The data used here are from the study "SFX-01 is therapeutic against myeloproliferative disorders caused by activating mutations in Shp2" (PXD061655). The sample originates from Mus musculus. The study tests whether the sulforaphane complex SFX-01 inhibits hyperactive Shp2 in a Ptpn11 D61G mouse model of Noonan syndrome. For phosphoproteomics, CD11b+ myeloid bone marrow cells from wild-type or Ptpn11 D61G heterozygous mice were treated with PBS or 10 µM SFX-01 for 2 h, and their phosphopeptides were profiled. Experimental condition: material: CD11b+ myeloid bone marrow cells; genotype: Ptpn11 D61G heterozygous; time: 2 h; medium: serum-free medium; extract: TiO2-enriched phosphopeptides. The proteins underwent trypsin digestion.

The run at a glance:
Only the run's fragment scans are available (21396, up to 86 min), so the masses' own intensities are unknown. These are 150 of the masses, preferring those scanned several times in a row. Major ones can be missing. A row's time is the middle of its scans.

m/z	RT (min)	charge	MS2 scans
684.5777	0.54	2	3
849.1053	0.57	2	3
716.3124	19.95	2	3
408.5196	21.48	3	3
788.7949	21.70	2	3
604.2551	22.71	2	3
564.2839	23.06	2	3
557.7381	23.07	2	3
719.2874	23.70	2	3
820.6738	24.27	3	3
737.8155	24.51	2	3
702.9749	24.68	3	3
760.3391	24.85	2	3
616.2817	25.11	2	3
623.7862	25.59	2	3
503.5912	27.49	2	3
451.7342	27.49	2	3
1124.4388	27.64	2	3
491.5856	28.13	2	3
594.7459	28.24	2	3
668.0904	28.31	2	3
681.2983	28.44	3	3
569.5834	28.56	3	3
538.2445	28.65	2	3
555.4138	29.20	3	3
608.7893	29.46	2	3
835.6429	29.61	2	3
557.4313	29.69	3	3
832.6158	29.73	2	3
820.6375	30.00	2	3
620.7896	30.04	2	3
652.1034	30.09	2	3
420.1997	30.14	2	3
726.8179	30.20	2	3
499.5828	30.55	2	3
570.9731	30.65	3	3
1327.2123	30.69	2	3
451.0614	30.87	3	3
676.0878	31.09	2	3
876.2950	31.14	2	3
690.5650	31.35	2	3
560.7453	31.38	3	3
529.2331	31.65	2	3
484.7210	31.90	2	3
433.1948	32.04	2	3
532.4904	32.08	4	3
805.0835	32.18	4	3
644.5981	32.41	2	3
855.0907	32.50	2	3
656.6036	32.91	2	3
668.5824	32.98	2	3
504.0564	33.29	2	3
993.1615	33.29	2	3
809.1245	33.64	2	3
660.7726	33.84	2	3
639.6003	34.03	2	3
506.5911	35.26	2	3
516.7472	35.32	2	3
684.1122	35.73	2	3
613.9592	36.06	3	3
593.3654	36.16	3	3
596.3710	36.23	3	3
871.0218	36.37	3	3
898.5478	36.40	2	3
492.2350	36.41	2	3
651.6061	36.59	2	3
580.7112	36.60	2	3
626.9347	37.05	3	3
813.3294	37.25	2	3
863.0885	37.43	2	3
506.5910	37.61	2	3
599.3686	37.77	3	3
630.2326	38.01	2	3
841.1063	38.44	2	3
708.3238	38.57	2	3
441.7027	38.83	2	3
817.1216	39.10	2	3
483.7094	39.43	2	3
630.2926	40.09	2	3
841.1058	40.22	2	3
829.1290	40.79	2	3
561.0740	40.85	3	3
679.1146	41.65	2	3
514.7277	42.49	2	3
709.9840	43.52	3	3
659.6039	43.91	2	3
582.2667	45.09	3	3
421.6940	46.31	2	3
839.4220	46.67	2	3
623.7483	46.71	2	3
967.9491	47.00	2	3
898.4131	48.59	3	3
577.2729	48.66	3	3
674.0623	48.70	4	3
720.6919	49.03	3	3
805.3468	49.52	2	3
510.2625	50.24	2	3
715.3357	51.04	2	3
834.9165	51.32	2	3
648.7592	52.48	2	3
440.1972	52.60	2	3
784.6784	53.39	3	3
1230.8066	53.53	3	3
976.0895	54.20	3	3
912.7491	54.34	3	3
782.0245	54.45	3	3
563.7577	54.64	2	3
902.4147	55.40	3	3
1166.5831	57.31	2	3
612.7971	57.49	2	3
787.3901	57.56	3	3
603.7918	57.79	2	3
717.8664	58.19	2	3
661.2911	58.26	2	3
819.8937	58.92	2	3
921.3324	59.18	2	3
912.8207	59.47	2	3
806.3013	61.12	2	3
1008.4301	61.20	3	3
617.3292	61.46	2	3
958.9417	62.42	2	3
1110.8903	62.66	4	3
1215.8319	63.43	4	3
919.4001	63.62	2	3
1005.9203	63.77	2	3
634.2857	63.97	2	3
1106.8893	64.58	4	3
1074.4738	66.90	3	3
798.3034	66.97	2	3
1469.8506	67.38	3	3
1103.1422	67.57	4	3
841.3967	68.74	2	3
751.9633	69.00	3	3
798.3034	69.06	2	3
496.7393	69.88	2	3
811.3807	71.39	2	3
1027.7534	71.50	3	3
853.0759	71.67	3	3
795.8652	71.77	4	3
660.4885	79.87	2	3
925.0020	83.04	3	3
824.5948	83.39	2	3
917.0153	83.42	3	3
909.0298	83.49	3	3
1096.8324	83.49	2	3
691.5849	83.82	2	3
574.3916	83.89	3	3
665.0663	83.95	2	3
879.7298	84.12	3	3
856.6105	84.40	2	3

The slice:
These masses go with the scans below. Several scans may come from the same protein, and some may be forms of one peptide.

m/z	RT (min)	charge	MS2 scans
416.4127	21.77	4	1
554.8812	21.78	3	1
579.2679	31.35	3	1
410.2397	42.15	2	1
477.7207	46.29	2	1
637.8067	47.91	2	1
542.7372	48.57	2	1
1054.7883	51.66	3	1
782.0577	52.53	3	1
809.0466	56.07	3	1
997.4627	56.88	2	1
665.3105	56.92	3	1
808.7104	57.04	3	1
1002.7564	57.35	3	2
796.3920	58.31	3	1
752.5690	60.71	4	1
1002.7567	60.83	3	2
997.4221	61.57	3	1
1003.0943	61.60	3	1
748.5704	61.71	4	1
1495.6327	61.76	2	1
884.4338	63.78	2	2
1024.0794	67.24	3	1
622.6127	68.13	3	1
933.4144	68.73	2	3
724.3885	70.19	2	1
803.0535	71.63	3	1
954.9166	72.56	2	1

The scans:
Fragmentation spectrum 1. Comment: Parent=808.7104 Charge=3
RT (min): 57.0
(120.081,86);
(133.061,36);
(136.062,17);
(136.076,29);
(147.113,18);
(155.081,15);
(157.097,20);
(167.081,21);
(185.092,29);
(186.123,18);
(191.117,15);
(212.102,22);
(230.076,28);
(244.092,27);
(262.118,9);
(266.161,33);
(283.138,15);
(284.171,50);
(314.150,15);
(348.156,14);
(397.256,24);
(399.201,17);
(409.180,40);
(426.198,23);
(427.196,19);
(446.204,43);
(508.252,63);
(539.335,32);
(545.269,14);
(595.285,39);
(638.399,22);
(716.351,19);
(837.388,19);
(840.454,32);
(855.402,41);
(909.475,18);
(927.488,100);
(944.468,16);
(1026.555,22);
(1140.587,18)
Potential peptides:
1. GGPGSAVS[+79.9663]PYPSFNVSSDVAALHK, probability 0.70
2. GGPGS[+79.9663]AVSPYPSFNVSSDVAALHK, probability 0.15
3. GGPGSAVSPYPS[+79.9663]FNVSSDVAALHK, probability 0.10
From: Annexin A1 (Anxa1, P10107)
Fragments explained for the leading candidate: 147.113 (y1+); 284.171 (y2+); 397.256 (y3+); 539.335 (y5+); 638.399 (y6+); 840.454 (y8+); 927.488 (y9+); 1026.555 (y10+); 1140.587 (y11+); 212.102 (b3+); 427.196 (b6+); 266.161 (y2-H2O+); 909.475 (y9-H2O+); 409.180 (b6-H2O+); 508.252 (b7-H2O+); 595.285 (b8-H3PO4+); 855.402 (b10-H3PO4+); 399.201 (a6+); 155.081 (int(GP)); 157.097 (int(PS-CO)); 167.081 (int(PS-H2O)); 185.092 (int(PS)); 262.118 (int(FN)); 348.156 (int(YPS)); 446.204 (int(PSFN)); 545.269 (int(PSFNV)); 120.081 (imm F); 136.076 (imm Y)

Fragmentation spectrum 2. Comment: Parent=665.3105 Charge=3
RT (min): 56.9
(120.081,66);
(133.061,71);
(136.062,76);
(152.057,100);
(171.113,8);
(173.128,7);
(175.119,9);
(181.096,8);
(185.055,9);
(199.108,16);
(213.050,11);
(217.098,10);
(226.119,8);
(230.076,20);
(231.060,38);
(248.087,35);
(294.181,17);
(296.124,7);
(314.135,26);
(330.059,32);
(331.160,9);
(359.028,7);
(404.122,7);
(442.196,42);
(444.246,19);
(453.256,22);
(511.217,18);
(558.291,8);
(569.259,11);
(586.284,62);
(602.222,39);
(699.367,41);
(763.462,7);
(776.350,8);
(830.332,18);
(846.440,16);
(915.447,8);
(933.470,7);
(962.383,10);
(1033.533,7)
Potential peptides:
1. KDDNIIFSVPTDQC[+57.0215]IDN, probability 0.90
From: Neutrophil gelatinase-associated lipocalin (Lcn2, P11672)
Peaks accounted for: 133.061 (y1+); 248.087 (y2+); 962.383 (y8+); 586.284 (b5+); 699.367 (b6+); 846.440 (b7+); 933.470 (b8+); 230.076 (y2-H2O+); 231.060 (y2-NH3+); 226.119 (b2-H2O+); 569.259 (b5-NH3+); 331.160 (a3+); 558.291 (a5+); 171.113 (int(PT-CO)); 181.096 (int(PT-H2O)); 199.108 (int(PT)); 296.124 (int(PTD-H2O)); 314.135 (int(PTD)); 404.122 (int(DQC[+57.0215])); 442.196 (int(PTDQ)); 602.222 (int(PTDQC[+57.0215])); 120.081 (imm F)

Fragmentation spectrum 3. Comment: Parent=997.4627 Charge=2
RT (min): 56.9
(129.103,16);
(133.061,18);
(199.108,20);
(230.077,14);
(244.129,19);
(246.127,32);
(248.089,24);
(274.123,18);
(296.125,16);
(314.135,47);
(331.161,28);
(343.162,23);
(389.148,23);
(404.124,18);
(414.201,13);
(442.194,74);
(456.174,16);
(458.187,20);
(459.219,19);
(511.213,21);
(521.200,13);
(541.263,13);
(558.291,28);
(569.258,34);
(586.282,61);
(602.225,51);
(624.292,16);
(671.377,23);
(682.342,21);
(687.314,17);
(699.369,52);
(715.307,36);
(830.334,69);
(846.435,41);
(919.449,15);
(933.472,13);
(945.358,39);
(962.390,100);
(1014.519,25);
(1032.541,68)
Same neutral mass as scan 2, at another charge and at about the same time. Shared peaks include scan 2's b5+, b6+, b7+, b8+, y1+, y2+ and y8+.
Potential peptides:
1. KDDNIIFSVPTDQC[+57.0215]IDN, probability 0.99
From: Neutrophil gelatinase-associated lipocalin (Lcn2, P11672)
Peaks accounted for: 133.061 (y1+); 248.089 (y2+); 521.200 (y4+); 962.390 (y8+); 244.129 (b2+); 586.282 (b5+); 699.369 (b6+); 846.435 (b7+); 933.472 (b8+); 1032.541 (b9+); 230.077 (y2-H2O+); 343.162 (y3-H2O+); 945.358 (y8-NH3+); 456.174 (b4-NH3+); 569.258 (b5-NH3+); 682.342 (b6-NH3+); 1014.519 (b9-H2O+); 331.161 (a3+); 558.291 (a5+); 671.377 (a6+); 199.108 (int(PT)); 246.127 (int(C[+57.0215]I-CO)); 274.123 (int(C[+57.0215]I)); 296.125 (int(PTD-H2O)); 314.135 (int(PTD)); 389.148 (int(C[+57.0215]ID)); 404.124 (int(DQC[+57.0215])); 442.194 (int(PTDQ)); 458.187 (int(DDNI)); 602.225 (int(PTDQC[+57.0215])); 715.307 (int(PTDQC[+57.0215]I))

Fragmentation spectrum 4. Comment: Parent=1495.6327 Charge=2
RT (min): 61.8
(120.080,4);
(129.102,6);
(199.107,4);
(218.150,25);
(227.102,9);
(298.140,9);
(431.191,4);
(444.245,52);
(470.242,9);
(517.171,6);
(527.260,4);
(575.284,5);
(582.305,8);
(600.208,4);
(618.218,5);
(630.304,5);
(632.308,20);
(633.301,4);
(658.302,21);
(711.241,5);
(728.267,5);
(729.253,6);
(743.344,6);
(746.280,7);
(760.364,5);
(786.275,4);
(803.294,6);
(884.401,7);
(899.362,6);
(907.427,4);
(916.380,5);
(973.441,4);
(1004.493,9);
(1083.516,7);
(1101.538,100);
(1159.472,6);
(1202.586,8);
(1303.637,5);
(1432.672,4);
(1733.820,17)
Potential peptides:
1. MDSS[+79.9663]NTQGIENPGFETTPPFQGMPEAK, probability 0.45
2. MDS[+79.9663]SNTQGIENPGFETTPPFQGMPEAK, probability 0.40
3. MDSSNT[+79.9663]QGIENPGFETTPPFQGMPEAK, probability 0.15
From: V-set immunoregulatory receptor (Vsir, A0A171EBK7)
Fragments explained for the leading candidate: 218.150 (y2+); 444.245 (y4+); 575.284 (y5+); 632.308 (y6+); 760.364 (y7+); 907.427 (y8+); 1004.493 (y9+); 1101.538 (y10+); 1202.586 (y11+); 1303.637 (y12+); 1432.672 (y13+); 1733.820 (y16+); 129.102 (y1-H2O+); 743.344 (y7-NH3+); 517.171 (b5-H3PO4+); 618.218 (b6-H3PO4+); 746.280 (b7-H3PO4+); 803.294 (b8-H3PO4+); 916.380 (b9-H3PO4+); 1159.472 (b11-H3PO4+); 199.107 (int(TP)); 227.102 (int(PE)); 298.140 (int(PEA)); 431.191 (int(PGFE)); 470.242 (int(PPFQ)); 527.260 (int(PPFQG)); 658.302 (int(PPFQGM)); 120.080 (imm F)

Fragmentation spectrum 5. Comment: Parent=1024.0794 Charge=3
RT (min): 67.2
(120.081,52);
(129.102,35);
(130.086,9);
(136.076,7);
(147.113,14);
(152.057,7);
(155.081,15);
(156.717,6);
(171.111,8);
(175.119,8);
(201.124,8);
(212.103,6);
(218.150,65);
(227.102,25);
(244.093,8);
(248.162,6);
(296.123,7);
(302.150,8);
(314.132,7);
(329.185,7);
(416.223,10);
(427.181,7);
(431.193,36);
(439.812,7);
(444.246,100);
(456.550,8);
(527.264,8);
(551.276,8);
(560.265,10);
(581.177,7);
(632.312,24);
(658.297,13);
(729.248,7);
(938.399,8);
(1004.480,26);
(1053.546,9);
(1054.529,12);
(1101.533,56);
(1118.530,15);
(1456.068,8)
Potential peptides:
1. MDSS[+79.9663]NTQGIENPGFETT[+79.9663]PPFQGMPEAK, probability 0.10
2. MDS[+79.9663]SNTQGIENPGFETT[+79.9663]PPFQGMPEAK, probability 0.10
3. MDSS[+79.9663]NTQGIENPGFET[+79.9663]TPPFQGMPEAK, probability 0.05
4. MDS[+79.9663]SNTQGIENPGFET[+79.9663]TPPFQGMPEAK, probability 0.05
From: V-set immunoregulatory receptor (Vsir, A0A171EBK7), if the peptide is right
Fragments explained for the leading candidate: 147.113 (y1+); 218.150 (y2+); 444.246 (y4+); 632.312 (y6+); 1004.480 (y9+); 1101.533 (y10+); 551.276 (y10++); 129.102 (y1-H2O+); 130.086 (y1-NH3+); 201.124 (y2-NH3+); 329.185 (y3-H2O+); 155.081 (int(PG)); 171.111 (int(GI)); 212.103 (int(NP)); 227.102 (int(PE)); 244.093 (int(EN)); 302.150 (int(PGF)); 431.193 (int(PGFE)); 527.264 (int(PPFQG)); 658.297 (int(PPFQGM)); 120.081 (imm F)

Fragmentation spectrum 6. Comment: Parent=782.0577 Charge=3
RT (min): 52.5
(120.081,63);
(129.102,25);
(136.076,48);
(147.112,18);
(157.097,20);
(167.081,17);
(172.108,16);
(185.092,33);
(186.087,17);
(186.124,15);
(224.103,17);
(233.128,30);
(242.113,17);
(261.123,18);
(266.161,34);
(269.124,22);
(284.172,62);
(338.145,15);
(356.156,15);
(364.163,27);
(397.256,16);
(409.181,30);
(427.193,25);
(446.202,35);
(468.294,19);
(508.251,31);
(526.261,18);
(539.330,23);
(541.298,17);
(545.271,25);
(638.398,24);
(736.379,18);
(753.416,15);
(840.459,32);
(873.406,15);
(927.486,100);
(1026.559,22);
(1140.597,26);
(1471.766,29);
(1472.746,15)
Potential peptides:
1. GGPGSAVSPYPSFNVSSDVAALHK, probability 0.99
From: Annexin A1 (Anxa1, P10107)
Peaks accounted for: 147.112 (y1+); 284.172 (y2+); 397.256 (y3+); 468.294 (y4+); 539.330 (y5+); 638.398 (y6+); 753.416 (y7+); 840.459 (y8+); 927.486 (y9+); 1026.559 (y10+); 1140.597 (y11+); 1471.766 (y14+); 736.379 (y14++); 269.124 (b4+); 356.156 (b5+); 427.193 (b6+); 526.261 (b7+); 873.406 (b10+); 129.102 (y1-H2O+); 266.161 (y2-H2O+); 338.145 (b5-H2O+); 409.181 (b6-H2O+); 508.251 (b7-H2O+); 157.097 (int(SP-CO)); 167.081 (int(SP-H2O)); 185.092 (int(SP)); 224.103 (int(PGS-H2O)); 233.128 (int(PY-CO)); 242.113 (int(PGS)); 261.123 (int(PY)); 446.202 (int(PSFN)); 545.271 (int(PSFNV)); 120.081 (imm F); 136.076 (imm Y)

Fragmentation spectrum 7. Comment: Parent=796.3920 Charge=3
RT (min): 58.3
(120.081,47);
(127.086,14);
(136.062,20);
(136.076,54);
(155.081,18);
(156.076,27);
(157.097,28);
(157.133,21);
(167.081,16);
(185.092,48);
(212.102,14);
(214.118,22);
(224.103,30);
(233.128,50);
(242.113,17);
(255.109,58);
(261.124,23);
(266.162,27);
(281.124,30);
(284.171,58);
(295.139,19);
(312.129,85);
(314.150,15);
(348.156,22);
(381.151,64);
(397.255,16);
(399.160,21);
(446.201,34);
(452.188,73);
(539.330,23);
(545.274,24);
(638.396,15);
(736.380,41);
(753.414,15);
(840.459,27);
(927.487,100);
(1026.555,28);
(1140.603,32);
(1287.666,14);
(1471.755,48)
Against scan 6, this peptide measures about 43.00 Da heavier. Shared peaks include scan 6's y6+, y7+, y8+, y9+, y10+, y11+, y14+ and y14++. Shifted by that mass: that scan's b4+ to 312.129, b5+ to 399.160.
Potential peptides:
1. [+43.0058]-GGPGSAVSPYPSFNVSSDVAALHK, probability 0.90
From: Annexin A1 (Anxa1, P10107)
Peaks accounted for: 284.171 (y2+); 397.255 (y3+); 539.330 (y5+); 638.396 (y6+); 753.414 (y7+); 840.459 (y8+); 927.487 (y9+); 1026.555 (y10+); 1140.603 (y11+); 1287.666 (y12+); 1471.755 (y14+); 736.380 (y14++); 255.109 (b3+); 312.129 (b4+); 399.160 (b5+); 266.162 (y2-H2O+); 381.151 (b5-H2O+); 452.188 (b6-H2O+); 127.086 (int(GP-CO)); 155.081 (int(GP)); 157.097 (int(SP-CO)); 167.081 (int(SP-H2O)); 185.092 (int(SP)); 212.102 (int(GPG)); 214.118 (int(NV)); 224.103 (int(PGS-H2O)); 233.128 (int(PY-CO)); 242.113 (int(PGS)); 261.124 (int(PY)); 348.156 (int(SPY)); 446.201 (int(PSFN)); 545.274 (int(PSFNV)); 120.081 (imm F); 136.076 (imm Y)

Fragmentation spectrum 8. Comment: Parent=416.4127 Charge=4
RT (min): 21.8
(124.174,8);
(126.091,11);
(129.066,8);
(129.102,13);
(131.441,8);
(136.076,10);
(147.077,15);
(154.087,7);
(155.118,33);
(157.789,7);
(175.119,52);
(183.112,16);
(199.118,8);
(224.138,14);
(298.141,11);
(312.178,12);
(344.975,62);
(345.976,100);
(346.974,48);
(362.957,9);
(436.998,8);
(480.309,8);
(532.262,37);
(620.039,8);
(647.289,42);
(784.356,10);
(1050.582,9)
Potential peptides:
1. S[+79.9663]SSLDGDHHDGYHR, probability 0.30
2. SSS[+79.9663]LDGDHHDGYHR, probability 0.30
3. SS[+79.9663]SLDGDHHDGYHR, probability 0.25
From: pre-mRNA 3' end processing protein WDR33 (Wdr33, Q8K4P0)
Fragments explained for the leading candidate: 175.119 (y1+); 312.178 (y2+); 532.262 (y4+); 647.289 (y5+); 136.076 (imm Y)

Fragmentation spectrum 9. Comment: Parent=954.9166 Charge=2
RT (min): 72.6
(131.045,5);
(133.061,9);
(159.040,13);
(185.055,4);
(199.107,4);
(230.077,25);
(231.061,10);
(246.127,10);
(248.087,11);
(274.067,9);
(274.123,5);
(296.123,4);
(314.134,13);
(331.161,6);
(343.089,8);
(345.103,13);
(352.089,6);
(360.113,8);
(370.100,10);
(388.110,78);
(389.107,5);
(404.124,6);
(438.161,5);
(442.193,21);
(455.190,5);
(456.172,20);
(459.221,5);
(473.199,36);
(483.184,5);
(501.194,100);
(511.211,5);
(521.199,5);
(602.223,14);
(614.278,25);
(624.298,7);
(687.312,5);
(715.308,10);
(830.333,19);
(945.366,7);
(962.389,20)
Against scan 2, the neutral mass is about 85.09 Da lighter. Recurring here: scan 2's y1+, y2+ and y8+. Moved by the same mass: scan 2's b5+ to 501.194 (b4+ here), b6+ to 614.278 (b5+ here).
Potential peptides:
1. [+43.0058]-DDNIIFSVPTDQC[+57.0215]IDN, probability 0.90
From: Neutrophil gelatinase-associated lipocalin (Lcn2, P11672)
Peaks accounted for: 133.061 (y1+); 248.087 (y2+); 521.199 (y4+); 962.389 (y8+); 159.040 (b1+); 274.067 (b2+); 388.110 (b3+); 501.194 (b4+); 614.278 (b5+); 230.077 (y2-H2O+); 231.061 (y2-NH3+); 945.366 (y8-NH3+); 370.100 (b3-H2O+); 483.184 (b4-H2O+); 131.045 (a1+); 360.113 (a3+); 473.199 (a4+); 199.107 (int(PT)); 246.127 (int(C[+57.0215]I-CO)); 274.123 (int(C[+57.0215]I)); 296.123 (int(PTD-H2O)); 314.134 (int(PTD)); 404.124 (int(DQC[+57.0215])); 442.193 (int(PTDQ)); 602.223 (int(PTDQC[+57.0215])); 715.308 (int(PTDQC[+57.0215]I))

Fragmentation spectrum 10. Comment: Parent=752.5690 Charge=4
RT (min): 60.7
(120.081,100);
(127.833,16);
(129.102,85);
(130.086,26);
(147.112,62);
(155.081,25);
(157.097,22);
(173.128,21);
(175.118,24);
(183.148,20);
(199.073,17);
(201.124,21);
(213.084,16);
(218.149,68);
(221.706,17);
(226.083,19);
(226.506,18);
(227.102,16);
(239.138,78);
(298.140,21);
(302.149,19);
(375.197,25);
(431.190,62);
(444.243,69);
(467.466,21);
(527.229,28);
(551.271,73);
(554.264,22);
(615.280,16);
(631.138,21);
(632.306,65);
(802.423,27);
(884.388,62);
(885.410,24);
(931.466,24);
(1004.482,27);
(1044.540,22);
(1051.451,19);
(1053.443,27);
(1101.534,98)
Potential peptides:
1. M[+15.9949]DS[+79.9663]SNTQGIENPGFETTPPFQGMPEAK with an M+1 precursor, probability 0.45
2. M[+15.9949]DSS[+79.9663]NTQGIENPGFETTPPFQGMPEAK with an M+1 precursor, probability 0.25
3. M[+15.9949]DSSNT[+79.9663]QGIENPGFETTPPFQGMPEAK with an M+1 precursor, probability 0.10
4. M[+15.9949]DSSNTQGIENPGFETT[+79.9663]PPFQGMPEAK with an M+1 precursor, probability 0.05
From: V-set immunoregulatory receptor (Vsir, A0A171EBK7)
Fragments explained for the leading candidate: 147.112 (y1+); 218.149 (y2+); 444.243 (y4+); 632.306 (y6+); 1004.482 (y9+); 1101.534 (y10+); 551.271 (y10++); 631.138 (b5+); 129.102 (y1-H2O+); 130.086 (y1-NH3+); 201.124 (y2-NH3+); 615.280 (y6-NH3+); 155.081 (int(PG)); 227.102 (int(PE)); 298.140 (int(PEA)); 302.149 (int(PGF)); 431.190 (int(SNTQ)); 120.081 (imm F)

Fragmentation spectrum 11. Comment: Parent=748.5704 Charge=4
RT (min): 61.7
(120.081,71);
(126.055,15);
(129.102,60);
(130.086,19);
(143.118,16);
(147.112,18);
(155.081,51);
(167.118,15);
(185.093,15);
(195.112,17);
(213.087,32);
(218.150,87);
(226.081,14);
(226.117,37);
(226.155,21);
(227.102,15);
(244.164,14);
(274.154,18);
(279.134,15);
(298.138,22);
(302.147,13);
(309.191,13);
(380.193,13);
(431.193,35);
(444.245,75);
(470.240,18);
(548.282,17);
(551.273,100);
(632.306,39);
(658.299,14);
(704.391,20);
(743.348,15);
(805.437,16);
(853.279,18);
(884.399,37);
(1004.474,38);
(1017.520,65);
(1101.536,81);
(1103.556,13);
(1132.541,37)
Potential peptides:
1. MDSS[+79.9663]NTQGIENPGFETTPPFQGMPEAK with an M+1 precursor, probability 0.20
2. MDS[+79.9663]SNTQGIENPGFETTPPFQGMPEAK with an M+1 precursor, probability 0.20
3. MDSSNTQGIENPGFETT[+79.9663]PPFQGMPEAK with an M+1 precursor, probability 0.10
4. MDSSNT[+79.9663]QGIENPGFETTPPFQGMPEAK with an M+1 precursor, probability 0.05
From: V-set immunoregulatory receptor (Vsir, A0A171EBK7), if the peptide is right
Fragments explained for the leading candidate: 147.112 (y1+); 218.150 (y2+); 444.245 (y4+); 632.306 (y6+); 1101.536 (y10+); 551.273 (y10++); 129.102 (y1-H2O+); 130.086 (y1-NH3+); 155.081 (int(PG)); 167.118 (int(PP-CO)); 195.112 (int(PP)); 227.102 (int(PE)); 298.138 (int(PEA)); 302.147 (int(PGF)); 431.193 (int(PGFE)); 470.240 (int(PPFQ)); 658.299 (int(PPFQGM)); 120.081 (imm F)

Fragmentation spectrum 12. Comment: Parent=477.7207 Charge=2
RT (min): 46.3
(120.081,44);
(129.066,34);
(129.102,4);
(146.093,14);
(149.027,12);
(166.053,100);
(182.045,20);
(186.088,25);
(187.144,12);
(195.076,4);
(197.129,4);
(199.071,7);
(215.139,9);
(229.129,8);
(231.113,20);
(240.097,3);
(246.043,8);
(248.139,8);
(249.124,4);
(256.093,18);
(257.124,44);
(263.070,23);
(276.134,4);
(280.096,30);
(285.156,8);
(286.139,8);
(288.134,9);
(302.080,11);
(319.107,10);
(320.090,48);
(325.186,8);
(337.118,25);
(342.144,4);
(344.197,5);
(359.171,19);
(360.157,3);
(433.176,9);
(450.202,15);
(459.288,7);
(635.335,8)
Potential peptides:
1. AGQFTLGNM[+15.9949], probability 0.99
From: Neutrophil gelatinase-associated lipocalin (Lcn2, P11672)
Peaks accounted for: 166.053 (y1+); 280.096 (y2+); 337.118 (y3+); 450.202 (y4+); 129.066 (b2+); 257.124 (b3+); 263.070 (y2-NH3+); 319.107 (y3-H2O+); 320.090 (y3-NH3+); 433.176 (y4-NH3+); 240.097 (b3-NH3+); 229.129 (a3+); 186.088 (int(GQ)); 187.144 (int(TL-CO)); 197.129 (int(TL-H2O)); 215.139 (int(TL)); 231.113 (int(FT-H2O)); 248.139 (int(QF-CO)); 249.124 (int(FT)); 276.134 (int(QF)); 285.156 (int(LGN)); 120.081 (imm F)

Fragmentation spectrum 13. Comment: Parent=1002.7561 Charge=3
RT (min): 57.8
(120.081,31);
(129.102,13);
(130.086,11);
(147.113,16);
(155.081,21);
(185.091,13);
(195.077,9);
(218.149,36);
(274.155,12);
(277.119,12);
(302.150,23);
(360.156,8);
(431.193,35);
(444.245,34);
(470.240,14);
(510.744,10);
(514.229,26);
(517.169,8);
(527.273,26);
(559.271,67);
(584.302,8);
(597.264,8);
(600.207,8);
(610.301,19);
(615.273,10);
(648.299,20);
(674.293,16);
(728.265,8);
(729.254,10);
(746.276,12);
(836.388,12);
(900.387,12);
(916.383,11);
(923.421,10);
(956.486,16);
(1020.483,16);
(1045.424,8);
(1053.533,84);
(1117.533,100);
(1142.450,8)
Potential peptides:
1. MDSS[+79.9663]NTQGIENPGFETTPPFQGM[+15.9949]PEAK, probability 0.35
2. MDS[+79.9663]SNTQGIENPGFETTPPFQGM[+15.9949]PEAK, probability 0.35
3. MDSSNT[+79.9663]QGIENPGFETTPPFQGM[+15.9949]PEAK, probability 0.10
From: V-set immunoregulatory receptor (Vsir, A0A171EBK7), if the peptide is right
Fragments explained for the leading candidate: 147.113 (y1+); 218.149 (y2+); 444.245 (y4+); 648.299 (y6+); 923.421 (y8+); 1020.483 (y9+); 510.744 (y9++); 1117.533 (y10+); 559.271 (y10++); 129.102 (y1-H2O+); 130.086 (y1-NH3+); 584.302 (y6-CH4SO+); 956.486 (y9-CH4SO+); 1053.533 (y10-CH4SO+); 527.273 (y10-CH4SO++); 517.169 (b5-H3PO4+); 746.276 (b7-H3PO4+); 916.383 (b9-H3PO4+); 1045.424 (b10-H3PO4+); 155.081 (int(PG)); 277.119 (int(FE)); 302.150 (int(PGF)); 431.193 (int(PGFE)); 470.240 (int(PPFQ)); 674.293 (int(PPFQGM[+15.9949])); 120.081 (imm F)

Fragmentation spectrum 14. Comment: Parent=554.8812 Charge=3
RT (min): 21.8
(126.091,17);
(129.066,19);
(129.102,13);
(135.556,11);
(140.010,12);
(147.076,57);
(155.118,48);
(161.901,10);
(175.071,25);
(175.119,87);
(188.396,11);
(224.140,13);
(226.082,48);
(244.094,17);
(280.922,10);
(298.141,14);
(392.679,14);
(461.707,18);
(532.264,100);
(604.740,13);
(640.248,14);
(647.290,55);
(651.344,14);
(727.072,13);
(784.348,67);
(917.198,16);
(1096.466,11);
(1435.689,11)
Potential peptides:
1. SSS[+79.9663]LDGDHHDGYHR, probability 0.85
2. SS[+79.9663]SLDGDHHDGYHR, probability 0.05
3. S[+79.9663]SSLDGDHHDGYHR, probability 0.05
From: pre-mRNA 3' end processing protein WDR33 (Wdr33, Q8K4P0)
Fragments explained for the leading candidate: 175.119 (y1+); 532.264 (y4+); 647.290 (y5+); 784.348 (y6+); 392.679 (y6++); 604.740 (y10++); 175.071 (b2+); 244.094 (b3-H3PO4+); 147.076 (a2+)

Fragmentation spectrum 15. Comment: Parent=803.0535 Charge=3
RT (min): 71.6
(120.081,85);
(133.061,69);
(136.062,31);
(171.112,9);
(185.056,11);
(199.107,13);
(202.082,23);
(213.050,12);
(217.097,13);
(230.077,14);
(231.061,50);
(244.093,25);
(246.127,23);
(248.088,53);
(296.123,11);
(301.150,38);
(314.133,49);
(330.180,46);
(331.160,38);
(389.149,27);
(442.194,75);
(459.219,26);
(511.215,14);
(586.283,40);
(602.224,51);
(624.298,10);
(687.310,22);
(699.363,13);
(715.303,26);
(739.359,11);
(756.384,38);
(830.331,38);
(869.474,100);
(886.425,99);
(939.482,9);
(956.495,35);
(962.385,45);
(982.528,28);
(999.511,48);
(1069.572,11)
Potential peptides:
1. [+43.0058]-SLGLKDDNIIFSVPTDQC[+57.0215]IDN, probability 0.40
From: Neutrophil gelatinase-associated lipocalin (Lcn2, P11672), if the peptide is right
Peaks accounted for: 133.061 (y1+); 248.088 (y2+); 962.385 (y8+); 301.150 (b3+); 886.425 (b8+); 999.511 (b9+); 230.077 (y2-H2O+); 231.061 (y2-NH3+); 296.123 (int(PTD-H2O)); 314.133 (int(PTD)); 389.149 (int(C[+57.0215]ID)); 442.194 (int(PTDQ)); 602.224 (int(PTDQC[+57.0215])); 715.303 (int(PTDQC[+57.0215]I)); 120.081 (imm F)

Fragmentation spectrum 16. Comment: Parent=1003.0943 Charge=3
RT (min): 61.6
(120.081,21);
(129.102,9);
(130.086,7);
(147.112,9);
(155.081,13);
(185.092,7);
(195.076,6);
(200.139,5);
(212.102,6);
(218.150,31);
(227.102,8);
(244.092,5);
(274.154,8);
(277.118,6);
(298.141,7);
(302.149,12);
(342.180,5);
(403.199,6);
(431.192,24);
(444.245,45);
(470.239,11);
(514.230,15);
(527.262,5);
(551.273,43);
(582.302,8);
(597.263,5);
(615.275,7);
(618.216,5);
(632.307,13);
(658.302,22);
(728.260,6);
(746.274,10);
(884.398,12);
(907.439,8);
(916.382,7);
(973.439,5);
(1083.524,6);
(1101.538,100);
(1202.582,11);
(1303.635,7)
Potential peptides:
1. MDS[+79.9663]SNTQGIENP[+15.9949]GFETTPPFQGMPEAK with an M+1 precursor, probability 0.70
2. M[+15.9949]DSS[+79.9663]NTQGIENPGFETTPPFQGMPEAK with an M+1 precursor, probability 0.10
3. M[+15.9949]DS[+79.9663]SNTQGIENPGFETTPPFQGMPEAK with an M+1 precursor, probability 0.10
From: V-set immunoregulatory receptor (Vsir, A0A171EBK7)
Fragments explained for the leading candidate: 147.112 (y1+); 218.150 (y2+); 444.245 (y4+); 632.307 (y6+); 907.439 (y8+); 1101.538 (y10+); 551.273 (y10++); 1202.582 (y11+); 1303.635 (y12+); 129.102 (y1-H2O+); 130.086 (y1-NH3+); 200.139 (y2-H2O+); 615.275 (y6-NH3+); 1083.524 (y10-H2O+); 618.216 (b6-H3PO4+); 746.274 (b7-H3PO4+); 916.382 (b9-H3PO4+); 227.102 (int(PE)); 244.092 (int(EN)); 277.118 (int(FE)); 298.141 (int(PEA)); 342.180 (int(PPF)); 470.239 (int(PPFQ)); 527.262 (int(PPFQG)); 658.302 (int(PPFQGM)); 120.081 (imm F)

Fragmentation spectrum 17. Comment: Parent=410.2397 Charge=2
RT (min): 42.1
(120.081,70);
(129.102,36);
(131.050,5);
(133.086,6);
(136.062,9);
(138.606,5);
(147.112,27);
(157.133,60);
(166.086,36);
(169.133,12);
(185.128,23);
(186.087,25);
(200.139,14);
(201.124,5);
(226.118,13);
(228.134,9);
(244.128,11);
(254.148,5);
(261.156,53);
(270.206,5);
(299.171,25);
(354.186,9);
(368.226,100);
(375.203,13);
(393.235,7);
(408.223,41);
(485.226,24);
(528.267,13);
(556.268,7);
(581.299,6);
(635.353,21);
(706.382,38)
Potential peptides:
1. LALFNNK, probability 0.80
From: Nucleotide-binding oligomerization domain-containing protein 2 (Nod2, Q8K3Z0), if the peptide is right
Peaks accounted for: 147.112 (y1+); 261.156 (y2+); 375.203 (y3+); 635.353 (y5+); 706.382 (y6+); 185.128 (b2+); 129.102 (y1-H2O+); 244.128 (y2-NH3+); 157.133 (a2+); 120.081 (imm F)

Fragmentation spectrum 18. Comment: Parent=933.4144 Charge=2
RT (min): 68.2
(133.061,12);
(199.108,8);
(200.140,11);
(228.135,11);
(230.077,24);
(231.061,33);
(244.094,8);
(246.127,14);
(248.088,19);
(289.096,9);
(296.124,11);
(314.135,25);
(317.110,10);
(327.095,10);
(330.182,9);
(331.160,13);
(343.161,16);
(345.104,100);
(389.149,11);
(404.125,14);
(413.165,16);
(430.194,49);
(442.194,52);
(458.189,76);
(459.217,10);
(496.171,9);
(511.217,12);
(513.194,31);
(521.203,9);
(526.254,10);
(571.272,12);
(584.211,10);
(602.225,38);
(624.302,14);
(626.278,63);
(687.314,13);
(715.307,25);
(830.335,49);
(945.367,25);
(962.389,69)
Relative to scan 9, the neutral mass is about 43.00 Da lighter. Shared peaks include scan 9's y1+, y2+, y4+ and y8+. Shifted by that mass: scan 9's b2+ to 231.061, b3+ to 345.104, b4+ to 458.189, b5+ to 571.272.
Potential peptides:
1. DDNIIFSVPTDQC[+57.0215]IDN, probability 0.99
From: Neutrophil gelatinase-associated lipocalin (Lcn2, P11672)
Peaks accounted for: 133.061 (y1+); 248.088 (y2+); 521.203 (y4+); 962.389 (y8+); 231.061 (b2+); 345.104 (b3+); 458.189 (b4+); 571.272 (b5+); 230.077 (y2-H2O+); 343.161 (y3-H2O+); 945.367 (y8-NH3+); 327.095 (b3-H2O+); 317.110 (a3+); 430.194 (a4+); 199.108 (int(PT)); 200.140 (int(NI-CO)); 228.135 (int(NI)); 244.094 (int(DQ)); 289.096 (int(QC[+57.0215])); 296.124 (int(PTD-H2O)); 314.135 (int(PTD)); 389.149 (int(C[+57.0215]ID)); 404.125 (int(DQC[+57.0215])); 442.194 (int(PTDQ)); 602.225 (int(PTDQC[+57.0215])); 715.307 (int(PTDQC[+57.0215]I))

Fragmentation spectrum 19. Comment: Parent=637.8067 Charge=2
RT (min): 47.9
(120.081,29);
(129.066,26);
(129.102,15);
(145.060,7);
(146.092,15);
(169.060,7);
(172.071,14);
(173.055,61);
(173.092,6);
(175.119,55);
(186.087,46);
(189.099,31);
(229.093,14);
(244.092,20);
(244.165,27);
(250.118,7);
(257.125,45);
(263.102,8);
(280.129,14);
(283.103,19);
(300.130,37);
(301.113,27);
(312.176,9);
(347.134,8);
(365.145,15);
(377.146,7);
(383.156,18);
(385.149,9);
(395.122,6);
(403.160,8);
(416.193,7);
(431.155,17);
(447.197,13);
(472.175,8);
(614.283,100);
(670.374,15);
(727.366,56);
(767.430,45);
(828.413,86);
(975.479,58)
Potential peptides:
1. [+43.0058]-AGQFTLGNMHR, probability 0.85
From: Neutrophil gelatinase-associated lipocalin (Lcn2, P11672)
Peaks accounted for: 175.119 (y1+); 312.176 (y2+); 614.283 (y5+); 727.366 (y6+); 828.413 (y7+); 975.479 (y8+); 172.071 (b2+); 300.130 (b3+); 447.197 (b4+); 283.103 (b3-NH3+); 186.087 (int(GQ)); 416.193 (int(LGNM)); 120.081 (imm F)

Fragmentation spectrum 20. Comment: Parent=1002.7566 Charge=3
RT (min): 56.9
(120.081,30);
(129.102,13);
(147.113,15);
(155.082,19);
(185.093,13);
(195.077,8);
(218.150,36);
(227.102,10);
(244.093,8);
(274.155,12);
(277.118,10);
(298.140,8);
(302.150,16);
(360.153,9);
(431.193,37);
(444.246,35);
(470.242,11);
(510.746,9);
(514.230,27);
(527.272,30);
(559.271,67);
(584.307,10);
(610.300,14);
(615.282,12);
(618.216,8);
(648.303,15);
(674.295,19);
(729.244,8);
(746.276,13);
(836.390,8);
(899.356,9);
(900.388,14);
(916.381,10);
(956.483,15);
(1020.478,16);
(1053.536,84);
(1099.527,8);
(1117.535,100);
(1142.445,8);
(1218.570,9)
Potential peptides:
1. MDSS[+79.9663]NTQGIENPGFETTPPFQGM[+15.9949]PEAK, probability 0.35
2. MDS[+79.9663]SNTQGIENPGFETTPPFQGM[+15.9949]PEAK, probability 0.30
3. MDSSNT[+79.9663]QGIENPGFETTPPFQGM[+15.9949]PEAK, probability 0.10
4. MDSSNTQGIENPGFET[+79.9663]TPPFQGM[+15.9949]PEAK, probability 0.05
From: V-set immunoregulatory receptor (Vsir, A0A171EBK7)
Fragments explained for the leading candidate: 147.113 (y1+); 218.150 (y2+); 444.246 (y4+); 648.303 (y6+); 1020.478 (y9+); 510.746 (y9++); 1117.535 (y10+); 559.271 (y10++); 129.102 (y1-H2O+); 584.307 (y6-CH4SO+); 956.483 (y9-CH4SO+); 1053.536 (y10-CH4SO+); 1099.527 (y10-H2O+); 527.272 (y10-CH4SO++); 618.216 (b6-H3PO4+); 746.276 (b7-H3PO4+); 916.381 (b9-H3PO4+); 155.082 (int(PG)); 227.102 (int(PE)); 244.093 (int(EN)); 277.118 (int(FE)); 298.140 (int(PEA)); 302.150 (int(PGF)); 431.193 (int(PGFE)); 470.242 (int(PPFQ)); 674.295 (int(PPFQGM[+15.9949])); 120.081 (imm F)

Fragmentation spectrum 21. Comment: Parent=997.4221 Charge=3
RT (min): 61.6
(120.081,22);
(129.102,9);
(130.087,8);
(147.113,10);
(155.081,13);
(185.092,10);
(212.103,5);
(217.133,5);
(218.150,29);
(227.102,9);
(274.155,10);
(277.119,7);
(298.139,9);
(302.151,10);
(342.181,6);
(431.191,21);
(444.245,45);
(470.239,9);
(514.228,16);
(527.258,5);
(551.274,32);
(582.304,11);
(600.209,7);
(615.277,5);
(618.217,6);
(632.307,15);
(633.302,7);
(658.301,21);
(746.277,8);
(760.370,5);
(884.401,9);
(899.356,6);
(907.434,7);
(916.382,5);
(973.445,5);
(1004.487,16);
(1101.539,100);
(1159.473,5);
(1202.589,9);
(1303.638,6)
Potential peptides:
1. MDSS[+79.9663]NTQGIENPGFETTPPFQGMPEAK, probability 0.45
2. MDS[+79.9663]SNTQGIENPGFETTPPFQGMPEAK, probability 0.40
3. MDSSNT[+79.9663]QGIENPGFETTPPFQGMPEAK, probability 0.15
From: V-set immunoregulatory receptor (Vsir, A0A171EBK7)
Fragments explained for the leading candidate: 147.113 (y1+); 218.150 (y2+); 444.245 (y4+); 632.307 (y6+); 760.370 (y7+); 907.434 (y8+); 1004.487 (y9+); 1101.539 (y10+); 551.274 (y10++); 1202.589 (y11+); 1303.638 (y12+); 129.102 (y1-H2O+); 130.087 (y1-NH3+); 615.277 (y6-NH3+); 618.217 (b6-H3PO4+); 746.277 (b7-H3PO4+); 916.382 (b9-H3PO4+); 1159.473 (b11-H3PO4+); 155.081 (int(PG)); 212.103 (int(NP)); 227.102 (int(PE)); 277.119 (int(FE)); 298.139 (int(PEA)); 302.151 (int(PGF)); 342.181 (int(PPF)); 431.191 (int(PGFE)); 470.239 (int(PPFQ)); 527.258 (int(PPFQG)); 658.301 (int(PPFQGM)); 120.081 (imm F)

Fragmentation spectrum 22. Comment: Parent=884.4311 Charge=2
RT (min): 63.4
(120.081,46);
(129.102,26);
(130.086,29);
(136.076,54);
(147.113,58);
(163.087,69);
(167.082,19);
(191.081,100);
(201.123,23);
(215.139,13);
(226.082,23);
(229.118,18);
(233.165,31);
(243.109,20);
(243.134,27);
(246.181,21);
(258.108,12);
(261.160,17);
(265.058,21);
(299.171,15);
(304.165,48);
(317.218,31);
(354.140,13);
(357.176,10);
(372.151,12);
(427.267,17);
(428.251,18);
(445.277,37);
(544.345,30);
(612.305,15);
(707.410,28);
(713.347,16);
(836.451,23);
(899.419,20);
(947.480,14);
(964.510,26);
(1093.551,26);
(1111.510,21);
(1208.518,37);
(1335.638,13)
Potential peptides:
1. [+43.0058]-FLENQEQEYVQAVK, probability 0.90
From: Annexin A1 (Anxa1, P10107)
Peaks accounted for: 147.113 (y1+); 246.181 (y2+); 317.218 (y3+); 445.277 (y4+); 544.345 (y5+); 707.410 (y6+); 836.451 (y7+); 964.510 (y8+); 1093.551 (y9+); 191.081 (b1+); 304.165 (b2+); 129.102 (y1-H2O+); 130.086 (y1-NH3+); 427.267 (y4-H2O+); 428.251 (y4-NH3+); 947.480 (y8-NH3+); 163.087 (a1+); 215.139 (int(LE-CO)); 243.109 (int(NQ)); 243.134 (int(LE)); 258.108 (int(QE)); 299.171 (int(VQA)); 354.140 (int(ENQ-H2O)); 357.176 (int(LEN)); 372.151 (int(ENQ)); 120.081 (imm F); 136.076 (imm Y)

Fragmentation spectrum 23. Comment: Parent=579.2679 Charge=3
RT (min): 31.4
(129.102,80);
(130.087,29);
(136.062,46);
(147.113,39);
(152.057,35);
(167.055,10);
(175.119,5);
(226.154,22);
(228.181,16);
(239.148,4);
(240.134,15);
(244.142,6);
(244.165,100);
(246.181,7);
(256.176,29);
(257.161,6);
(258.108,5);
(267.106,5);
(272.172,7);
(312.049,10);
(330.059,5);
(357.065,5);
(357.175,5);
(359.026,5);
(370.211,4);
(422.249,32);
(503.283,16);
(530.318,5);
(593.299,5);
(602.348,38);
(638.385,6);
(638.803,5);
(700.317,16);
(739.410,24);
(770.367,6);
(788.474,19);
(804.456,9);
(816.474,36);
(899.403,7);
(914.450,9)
Potential peptides:
1. KQSES[+79.9663]VEEHVEQVK, probability 0.50
2. KQS[+79.9663]ESVEEHVEQVK, probability 0.50
From: Dmx-like 2 (Dmxl2, B0V2P5)
Fragments explained for the leading candidate: 147.113 (y1+); 246.181 (y2+); 503.283 (y4+); 602.348 (y5+); 739.410 (y6+); 370.211 (y6++); 257.161 (b2+); 129.102 (y1-H2O+); 130.087 (y1-NH3+); 239.148 (b2-H2O+); 240.134 (b2-NH3+); 770.367 (b7-H3PO4+); 899.403 (b8-H3PO4+); 357.175 (int(VEQ))

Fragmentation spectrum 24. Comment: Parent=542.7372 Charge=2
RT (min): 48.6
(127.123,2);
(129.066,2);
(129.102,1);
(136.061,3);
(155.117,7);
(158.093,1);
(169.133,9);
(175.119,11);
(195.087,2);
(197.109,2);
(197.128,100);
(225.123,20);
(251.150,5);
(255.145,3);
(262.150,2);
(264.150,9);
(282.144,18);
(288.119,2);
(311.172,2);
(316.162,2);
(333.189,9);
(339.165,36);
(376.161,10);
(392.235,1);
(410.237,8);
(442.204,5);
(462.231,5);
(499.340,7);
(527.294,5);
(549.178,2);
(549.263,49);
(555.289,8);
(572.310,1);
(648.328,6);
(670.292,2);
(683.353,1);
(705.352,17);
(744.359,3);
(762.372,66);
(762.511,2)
Potential peptides:
1. [+42.0106]-S[+79.9663]LGGVSEASR, probability 0.99
From: Stefin-1 (Stfa1, P35175)
Peaks accounted for: 175.119 (y1+); 262.150 (y2+); 333.189 (y3+); 462.231 (y4+); 549.263 (y5+); 648.328 (y6+); 705.352 (y7+); 762.372 (y8+); 158.093 (y1-NH3+); 316.162 (y3-NH3+); 744.359 (y8-H2O+); 225.123 (b2-H3PO4+); 282.144 (b3-H3PO4+); 339.165 (b4-H3PO4+); 288.119 (int(SEA))

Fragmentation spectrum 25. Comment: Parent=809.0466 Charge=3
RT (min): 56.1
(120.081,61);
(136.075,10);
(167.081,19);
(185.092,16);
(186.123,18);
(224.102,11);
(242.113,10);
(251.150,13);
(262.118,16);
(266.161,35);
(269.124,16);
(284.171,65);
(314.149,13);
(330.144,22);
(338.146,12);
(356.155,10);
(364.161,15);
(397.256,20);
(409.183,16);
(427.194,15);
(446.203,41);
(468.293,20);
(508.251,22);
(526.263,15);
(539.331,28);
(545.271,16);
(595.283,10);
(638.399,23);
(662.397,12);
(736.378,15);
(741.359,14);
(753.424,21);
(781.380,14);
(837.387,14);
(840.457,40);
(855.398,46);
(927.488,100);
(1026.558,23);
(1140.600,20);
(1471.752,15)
Potential peptides:
1. GGPGSAVS[+79.9663]PYPSFNVSSDVAALHK with an M+1 precursor, probability 0.98
From: Annexin A1 (Anxa1, P10107)
Peaks accounted for: 284.171 (y2+); 397.256 (y3+); 468.293 (y4+); 539.331 (y5+); 638.399 (y6+); 753.424 (y7+); 840.457 (y8+); 927.488 (y9+); 1026.558 (y10+); 1140.600 (y11+); 1471.752 (y14+); 736.378 (y14++); 269.124 (b4+); 356.155 (b5+); 427.194 (b6+); 526.263 (b7+); 266.161 (y2-H2O+); 338.146 (b5-H2O+); 409.183 (b6-H2O+); 508.251 (b7-H2O+); 595.283 (b8-H3PO4+); 855.398 (b10-H3PO4+); 167.081 (int(PS-H2O)); 185.092 (int(PS)); 224.102 (int(PGS-H2O)); 242.113 (int(PGS)); 251.150 (int(LH)); 262.118 (int(FN)); 446.203 (int(PSFN)); 545.271 (int(PSFNV)); 120.081 (imm F); 136.075 (imm Y)

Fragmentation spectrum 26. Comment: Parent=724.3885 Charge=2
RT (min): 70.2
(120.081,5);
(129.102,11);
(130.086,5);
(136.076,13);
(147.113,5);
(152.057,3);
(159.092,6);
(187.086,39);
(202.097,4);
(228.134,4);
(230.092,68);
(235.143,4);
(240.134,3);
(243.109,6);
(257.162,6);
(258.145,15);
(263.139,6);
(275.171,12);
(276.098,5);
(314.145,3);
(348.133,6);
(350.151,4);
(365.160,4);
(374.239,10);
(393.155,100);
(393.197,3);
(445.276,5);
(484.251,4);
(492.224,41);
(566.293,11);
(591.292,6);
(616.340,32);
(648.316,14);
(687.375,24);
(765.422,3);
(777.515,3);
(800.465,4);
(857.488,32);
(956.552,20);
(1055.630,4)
Potential peptides:
1. [+43.0058]-WYVVGLAGNAVQK, probability 0.90
From: Neutrophil gelatinase-associated lipocalin (Lcn2, P11672)
Peaks accounted for: 147.113 (y1+); 275.171 (y2+); 374.239 (y3+); 445.276 (y4+); 616.340 (y6+); 687.375 (y7+); 800.465 (y8+); 857.488 (y9+); 956.552 (y10+); 230.092 (b1+); 393.155 (b2+); 492.224 (b3+); 591.292 (b4+); 648.316 (b5+); 129.102 (y1-H2O+); 130.086 (y1-NH3+); 257.162 (y2-H2O+); 258.145 (y2-NH3+); 202.097 (a1+); 365.160 (a2+); 228.134 (int(VQ)); 235.143 (int(YV-CO)); 243.109 (int(AGN)); 263.139 (int(YV)); 314.145 (int(AGNA)); 136.076 (imm Y); 159.092 (imm W)

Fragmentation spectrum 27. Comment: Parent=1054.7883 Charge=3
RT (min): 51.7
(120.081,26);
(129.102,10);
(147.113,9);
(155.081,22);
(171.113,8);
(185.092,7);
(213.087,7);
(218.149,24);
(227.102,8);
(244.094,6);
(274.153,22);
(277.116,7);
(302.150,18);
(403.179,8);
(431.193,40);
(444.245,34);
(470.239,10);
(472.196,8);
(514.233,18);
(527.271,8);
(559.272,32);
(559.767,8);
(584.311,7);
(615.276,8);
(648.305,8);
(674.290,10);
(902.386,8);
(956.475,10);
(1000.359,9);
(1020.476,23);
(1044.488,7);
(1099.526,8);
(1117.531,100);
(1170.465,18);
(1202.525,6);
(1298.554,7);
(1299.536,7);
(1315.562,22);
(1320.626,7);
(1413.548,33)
Potential peptides:
1. RMDS[+79.9663]SNTQGIENPGFETTPPFQGM[+15.9949]PEAK, probability 0.50
2. RMDSS[+79.9663]NTQGIENPGFETTPPFQGM[+15.9949]PEAK, probability 0.30
3. RMDSSNT[+79.9663]QGIENPGFETTPPFQGM[+15.9949]PEAK, probability 0.10
From: V-set immunoregulatory receptor (Vsir, A0A171EBK7)
Fragments explained for the leading candidate: 147.113 (y1+); 218.149 (y2+); 444.245 (y4+); 648.305 (y6+); 1020.476 (y9+); 1117.531 (y10+); 559.272 (y10++); 403.179 (b3+); 1000.359 (b8+); 1170.465 (b10+); 1413.548 (b12+); 129.102 (y1-H2O+); 1099.526 (y10-H2O+); 527.271 (y10-CH4SO++); 1044.488 (y19-H2O++); 472.196 (b4-H3PO4+); 902.386 (b8-H3PO4+); 1315.562 (b12-H3PO4+); 155.081 (int(PG)); 171.113 (int(GI)); 227.102 (int(PE)); 244.094 (int(EN)); 277.116 (int(FE)); 302.150 (int(PGF)); 431.193 (int(PGFE)); 470.239 (int(PPFQ)); 120.081 (imm F)

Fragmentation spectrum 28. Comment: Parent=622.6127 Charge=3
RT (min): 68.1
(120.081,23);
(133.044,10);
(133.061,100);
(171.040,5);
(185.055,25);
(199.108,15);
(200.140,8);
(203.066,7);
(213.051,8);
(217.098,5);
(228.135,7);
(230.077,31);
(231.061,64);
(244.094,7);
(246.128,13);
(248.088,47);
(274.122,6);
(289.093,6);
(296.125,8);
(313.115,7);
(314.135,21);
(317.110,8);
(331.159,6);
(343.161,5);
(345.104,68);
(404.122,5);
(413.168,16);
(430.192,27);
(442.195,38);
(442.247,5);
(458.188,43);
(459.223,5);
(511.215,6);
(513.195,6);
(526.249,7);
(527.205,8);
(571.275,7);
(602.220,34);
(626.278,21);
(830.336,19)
The same neutral mass as scan 18, at another charge and at about the same time. The peaks in common include that scan's b2+, b3+, b4+, b5+, y1+ and y2+.
Potential peptides:
1. DDNIIFSVPTDQC[+57.0215]IDN, probability 0.90
From: Neutrophil gelatinase-associated lipocalin (Lcn2, P11672)
Peaks accounted for: 133.061 (y1+); 248.088 (y2+); 231.061 (b2+); 345.104 (b3+); 458.188 (b4+); 571.275 (b5+); 230.077 (y2-H2O+); 343.161 (y3-H2O+); 213.051 (b2-H2O+); 203.066 (a2+); 317.110 (a3+); 430.192 (a4+); 199.108 (int(PT)); 200.140 (int(NI-CO)); 228.135 (int(NI)); 244.094 (int(DQ)); 246.128 (int(C[+57.0215]I-CO)); 274.122 (int(C[+57.0215]I)); 296.125 (int(PTD-H2O)); 314.135 (int(PTD)); 404.122 (int(DQC[+57.0215])); 442.195 (int(PTDQ)); 602.220 (int(PTDQC[+57.0215])); 120.081 (imm F); 133.044 (imm C(cam))

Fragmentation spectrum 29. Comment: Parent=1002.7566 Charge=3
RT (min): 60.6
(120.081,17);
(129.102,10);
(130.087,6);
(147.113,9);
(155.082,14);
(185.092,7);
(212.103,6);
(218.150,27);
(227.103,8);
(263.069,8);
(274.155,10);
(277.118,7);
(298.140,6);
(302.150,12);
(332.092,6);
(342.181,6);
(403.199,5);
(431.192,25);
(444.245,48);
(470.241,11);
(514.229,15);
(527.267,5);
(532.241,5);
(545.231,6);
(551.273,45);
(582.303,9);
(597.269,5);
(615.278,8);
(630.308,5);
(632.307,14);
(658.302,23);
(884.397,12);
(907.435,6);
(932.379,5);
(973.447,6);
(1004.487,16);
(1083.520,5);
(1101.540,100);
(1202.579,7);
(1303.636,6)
Potential peptides:
1. M[+15.9949]DS[+79.9663]SNTQGIENPGFETTPPFQGMPEAK, probability 0.45
2. M[+15.9949]DSS[+79.9663]NTQGIENPGFETTPPFQGMPEAK, probability 0.25
3. M[+15.9949]DSSNT[+79.9663]QGIENPGFETTPPFQGMPEAK, probability 0.15
From: V-set immunoregulatory receptor (Vsir, A0A171EBK7)
Fragments explained for the leading candidate: 147.113 (y1+); 218.150 (y2+); 444.245 (y4+); 632.307 (y6+); 907.435 (y8+); 1004.487 (y9+); 1101.540 (y10+); 551.273 (y10++); 1202.579 (y11+); 1303.636 (y12+); 263.069 (b2+); 129.102 (y1-H2O+); 130.087 (y1-NH3+); 615.278 (y6-NH3+); 1083.520 (y10-H2O+); 332.092 (b3-H3PO4+); 932.379 (b9-H3PO4+); 155.082 (int(PG)); 212.103 (int(NP)); 227.103 (int(PE)); 277.118 (int(FE)); 298.140 (int(PEA)); 302.150 (int(PGF)); 342.181 (int(PPF)); 431.192 (int(PGFE)); 470.241 (int(PPFQ)); 532.241 (int(PGFET)); 658.302 (int(PPFQGM)); 120.081 (imm F)

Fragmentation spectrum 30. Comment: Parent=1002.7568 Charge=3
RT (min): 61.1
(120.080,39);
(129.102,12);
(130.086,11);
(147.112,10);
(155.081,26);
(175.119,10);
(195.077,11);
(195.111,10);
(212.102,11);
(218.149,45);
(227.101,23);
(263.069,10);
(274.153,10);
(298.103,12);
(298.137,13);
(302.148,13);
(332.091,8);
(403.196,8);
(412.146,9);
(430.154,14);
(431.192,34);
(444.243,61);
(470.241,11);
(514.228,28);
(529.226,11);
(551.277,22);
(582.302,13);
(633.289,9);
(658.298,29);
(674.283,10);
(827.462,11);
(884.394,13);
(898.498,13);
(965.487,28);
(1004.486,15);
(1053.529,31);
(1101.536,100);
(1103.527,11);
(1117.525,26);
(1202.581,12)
Potential peptides:
1. M[+15.9949]DS[+79.9663]SNTQGIENPGFETTPPFQGMPEAK, probability 0.35
2. M[+15.9949]DSS[+79.9663]NTQGIENPGFETTPPFQGMPEAK, probability 0.25
3. M[+15.9949]DSSNTQGIENPGFET[+79.9663]TPPFQGMPEAK, probability 0.15
4. M[+15.9949]DSSNT[+79.9663]QGIENPGFETTPPFQGMPEAK, probability 0.10
From: V-set immunoregulatory receptor (Vsir, A0A171EBK7)
Fragments explained for the leading candidate: 147.112 (y1+); 218.149 (y2+); 444.243 (y4+); 1004.486 (y9+); 1101.536 (y10+); 551.277 (y10++); 1202.581 (y11+); 263.069 (b2+); 129.102 (y1-H2O+); 130.086 (y1-NH3+); 332.091 (b3-H3PO4+); 155.081 (int(PG)); 195.111 (int(PP)); 212.102 (int(NP)); 227.101 (int(PE)); 298.137 (int(PEA)); 302.148 (int(PGF)); 431.192 (int(PGFE)); 470.241 (int(PPFQ)); 633.289 (int(PGFETT)); 658.298 (int(PPFQGM)); 120.080 (imm F)

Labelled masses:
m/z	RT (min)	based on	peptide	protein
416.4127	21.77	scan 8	S[+79.9663]SSLDGDHHDGYHR (site uncertain)	Wdr33
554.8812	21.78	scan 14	SSS[+79.9663]LDGDHHDGYHR (site uncertain)	Wdr33
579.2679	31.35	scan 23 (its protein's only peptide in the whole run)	KQSES[+79.9663]VEEHVEQVK (site uncertain)	Dmxl2 (rests on one peptide)
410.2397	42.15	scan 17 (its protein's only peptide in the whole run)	LALFNNK (uncertain)	Nod2, if the peptide is right (rests on one peptide)
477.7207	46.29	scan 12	AGQFTLGNM[+15.9949]	Lcn2
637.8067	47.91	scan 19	[+43.0058]-AGQFTLGNMHR	Lcn2
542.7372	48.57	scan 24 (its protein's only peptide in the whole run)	[+42.0106]-S[+79.9663]LGGVSEASR	Stfa1 (rests on one peptide)
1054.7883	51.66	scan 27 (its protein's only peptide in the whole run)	RMDS[+79.9663]SNTQGIENPGFETTPPFQGM[+15.9949]PEAK (site uncertain)	Vsir (rests on one peptide)
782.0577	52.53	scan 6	GGPGSAVSPYPSFNVSSDVAALHK	Anxa1
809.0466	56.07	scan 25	GGPGSAVS[+79.9663]PYPSFNVSSDVAALHK with an M+1 precursor	Anxa1
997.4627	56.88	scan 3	KDDNIIFSVPTDQC[+57.0215]IDN	Lcn2
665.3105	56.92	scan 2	KDDNIIFSVPTDQC[+57.0215]IDN	Lcn2
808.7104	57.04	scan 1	GGPGSAVS[+79.9663]PYPSFNVSSDVAALHK (site uncertain)	Anxa1
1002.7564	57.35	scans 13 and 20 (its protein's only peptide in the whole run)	MDSS[+79.9663]NTQGIENPGFETTPPFQGM[+15.9949]PEAK (only a guess)	Vsir, if the peptide is right (rests on one peptide)
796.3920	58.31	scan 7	[+43.0058]-GGPGSAVSPYPSFNVSSDVAALHK	Anxa1
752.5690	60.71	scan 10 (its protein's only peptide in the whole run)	M[+15.9949]DS[+79.9663]SNTQGIENPGFETTPPFQGMPEAK with an M+1 precursor (site uncertain)	Vsir (rests on one peptide)
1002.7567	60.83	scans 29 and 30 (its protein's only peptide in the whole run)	M[+15.9949]DS[+79.9663]SNTQGIENPGFETTPPFQGMPEAK (site uncertain)	Vsir (rests on one peptide)
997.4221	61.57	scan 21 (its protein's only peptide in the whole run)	MDSS[+79.9663]NTQGIENPGFETTPPFQGMPEAK (site uncertain)	Vsir (rests on one peptide)
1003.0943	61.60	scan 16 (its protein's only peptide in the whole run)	MDS[+79.9663]SNTQGIENP[+15.9949]GFETTPPFQGMPEAK with an M+1 precursor (site uncertain)	Vsir (rests on one peptide)
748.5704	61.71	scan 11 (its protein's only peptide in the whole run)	MDSS[+79.9663]NTQGIENPGFETTPPFQGMPEAK with an M+1 precursor (only a guess)	Vsir, if the peptide is right (rests on one peptide)
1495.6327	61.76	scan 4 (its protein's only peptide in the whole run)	MDSS[+79.9663]NTQGIENPGFETTPPFQGMPEAK (site uncertain)	Vsir (rests on one peptide)
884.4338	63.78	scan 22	[+43.0058]-FLENQEQEYVQAVK	Anxa1
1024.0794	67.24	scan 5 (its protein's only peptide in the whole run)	MDSS[+79.9663]NTQGIENPGFETT[+79.9663]PPFQGMPEAK (only a guess)	Vsir, if the peptide is right (rests on one peptide)
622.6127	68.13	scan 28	DDNIIFSVPTDQC[+57.0215]IDN	Lcn2
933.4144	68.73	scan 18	DDNIIFSVPTDQC[+57.0215]IDN	Lcn2
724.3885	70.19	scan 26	[+43.0058]-WYVVGLAGNAVQK	Lcn2
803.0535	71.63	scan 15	[+43.0058]-SLGLKDDNIIFSVPTDQC[+57.0215]IDN (only a guess)	Lcn2, if the peptide is right
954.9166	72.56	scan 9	[+43.0058]-DDNIIFSVPTDQC[+57.0215]IDN	Lcn2

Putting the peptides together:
- Scans 1, 6, 7, 22 and 25: 2 peptides of Annexin A1 (Anxa1, P10107). These scans cover residues 13-26 and 30-53 of its 346 residues.
- Scans 2, 3, 9, 12, 18, 19, 26 and 28: 5 peptides of Neutrophil gelatinase-associated lipocalin (Lcn2, P11672). These scans cover residues 51-63, 111-121 and 184-200 of its 200 residues. Scan 15 may belong here too.
- Scans 4, 10, 16, 20, 21, 27, 29 and 30: 2 peptides of V-set immunoregulatory receptor (Vsir, A0A171EBK7). These scans cover residues 229-256 of its 309 residues. Scans 5, 11 and 13 may belong here too.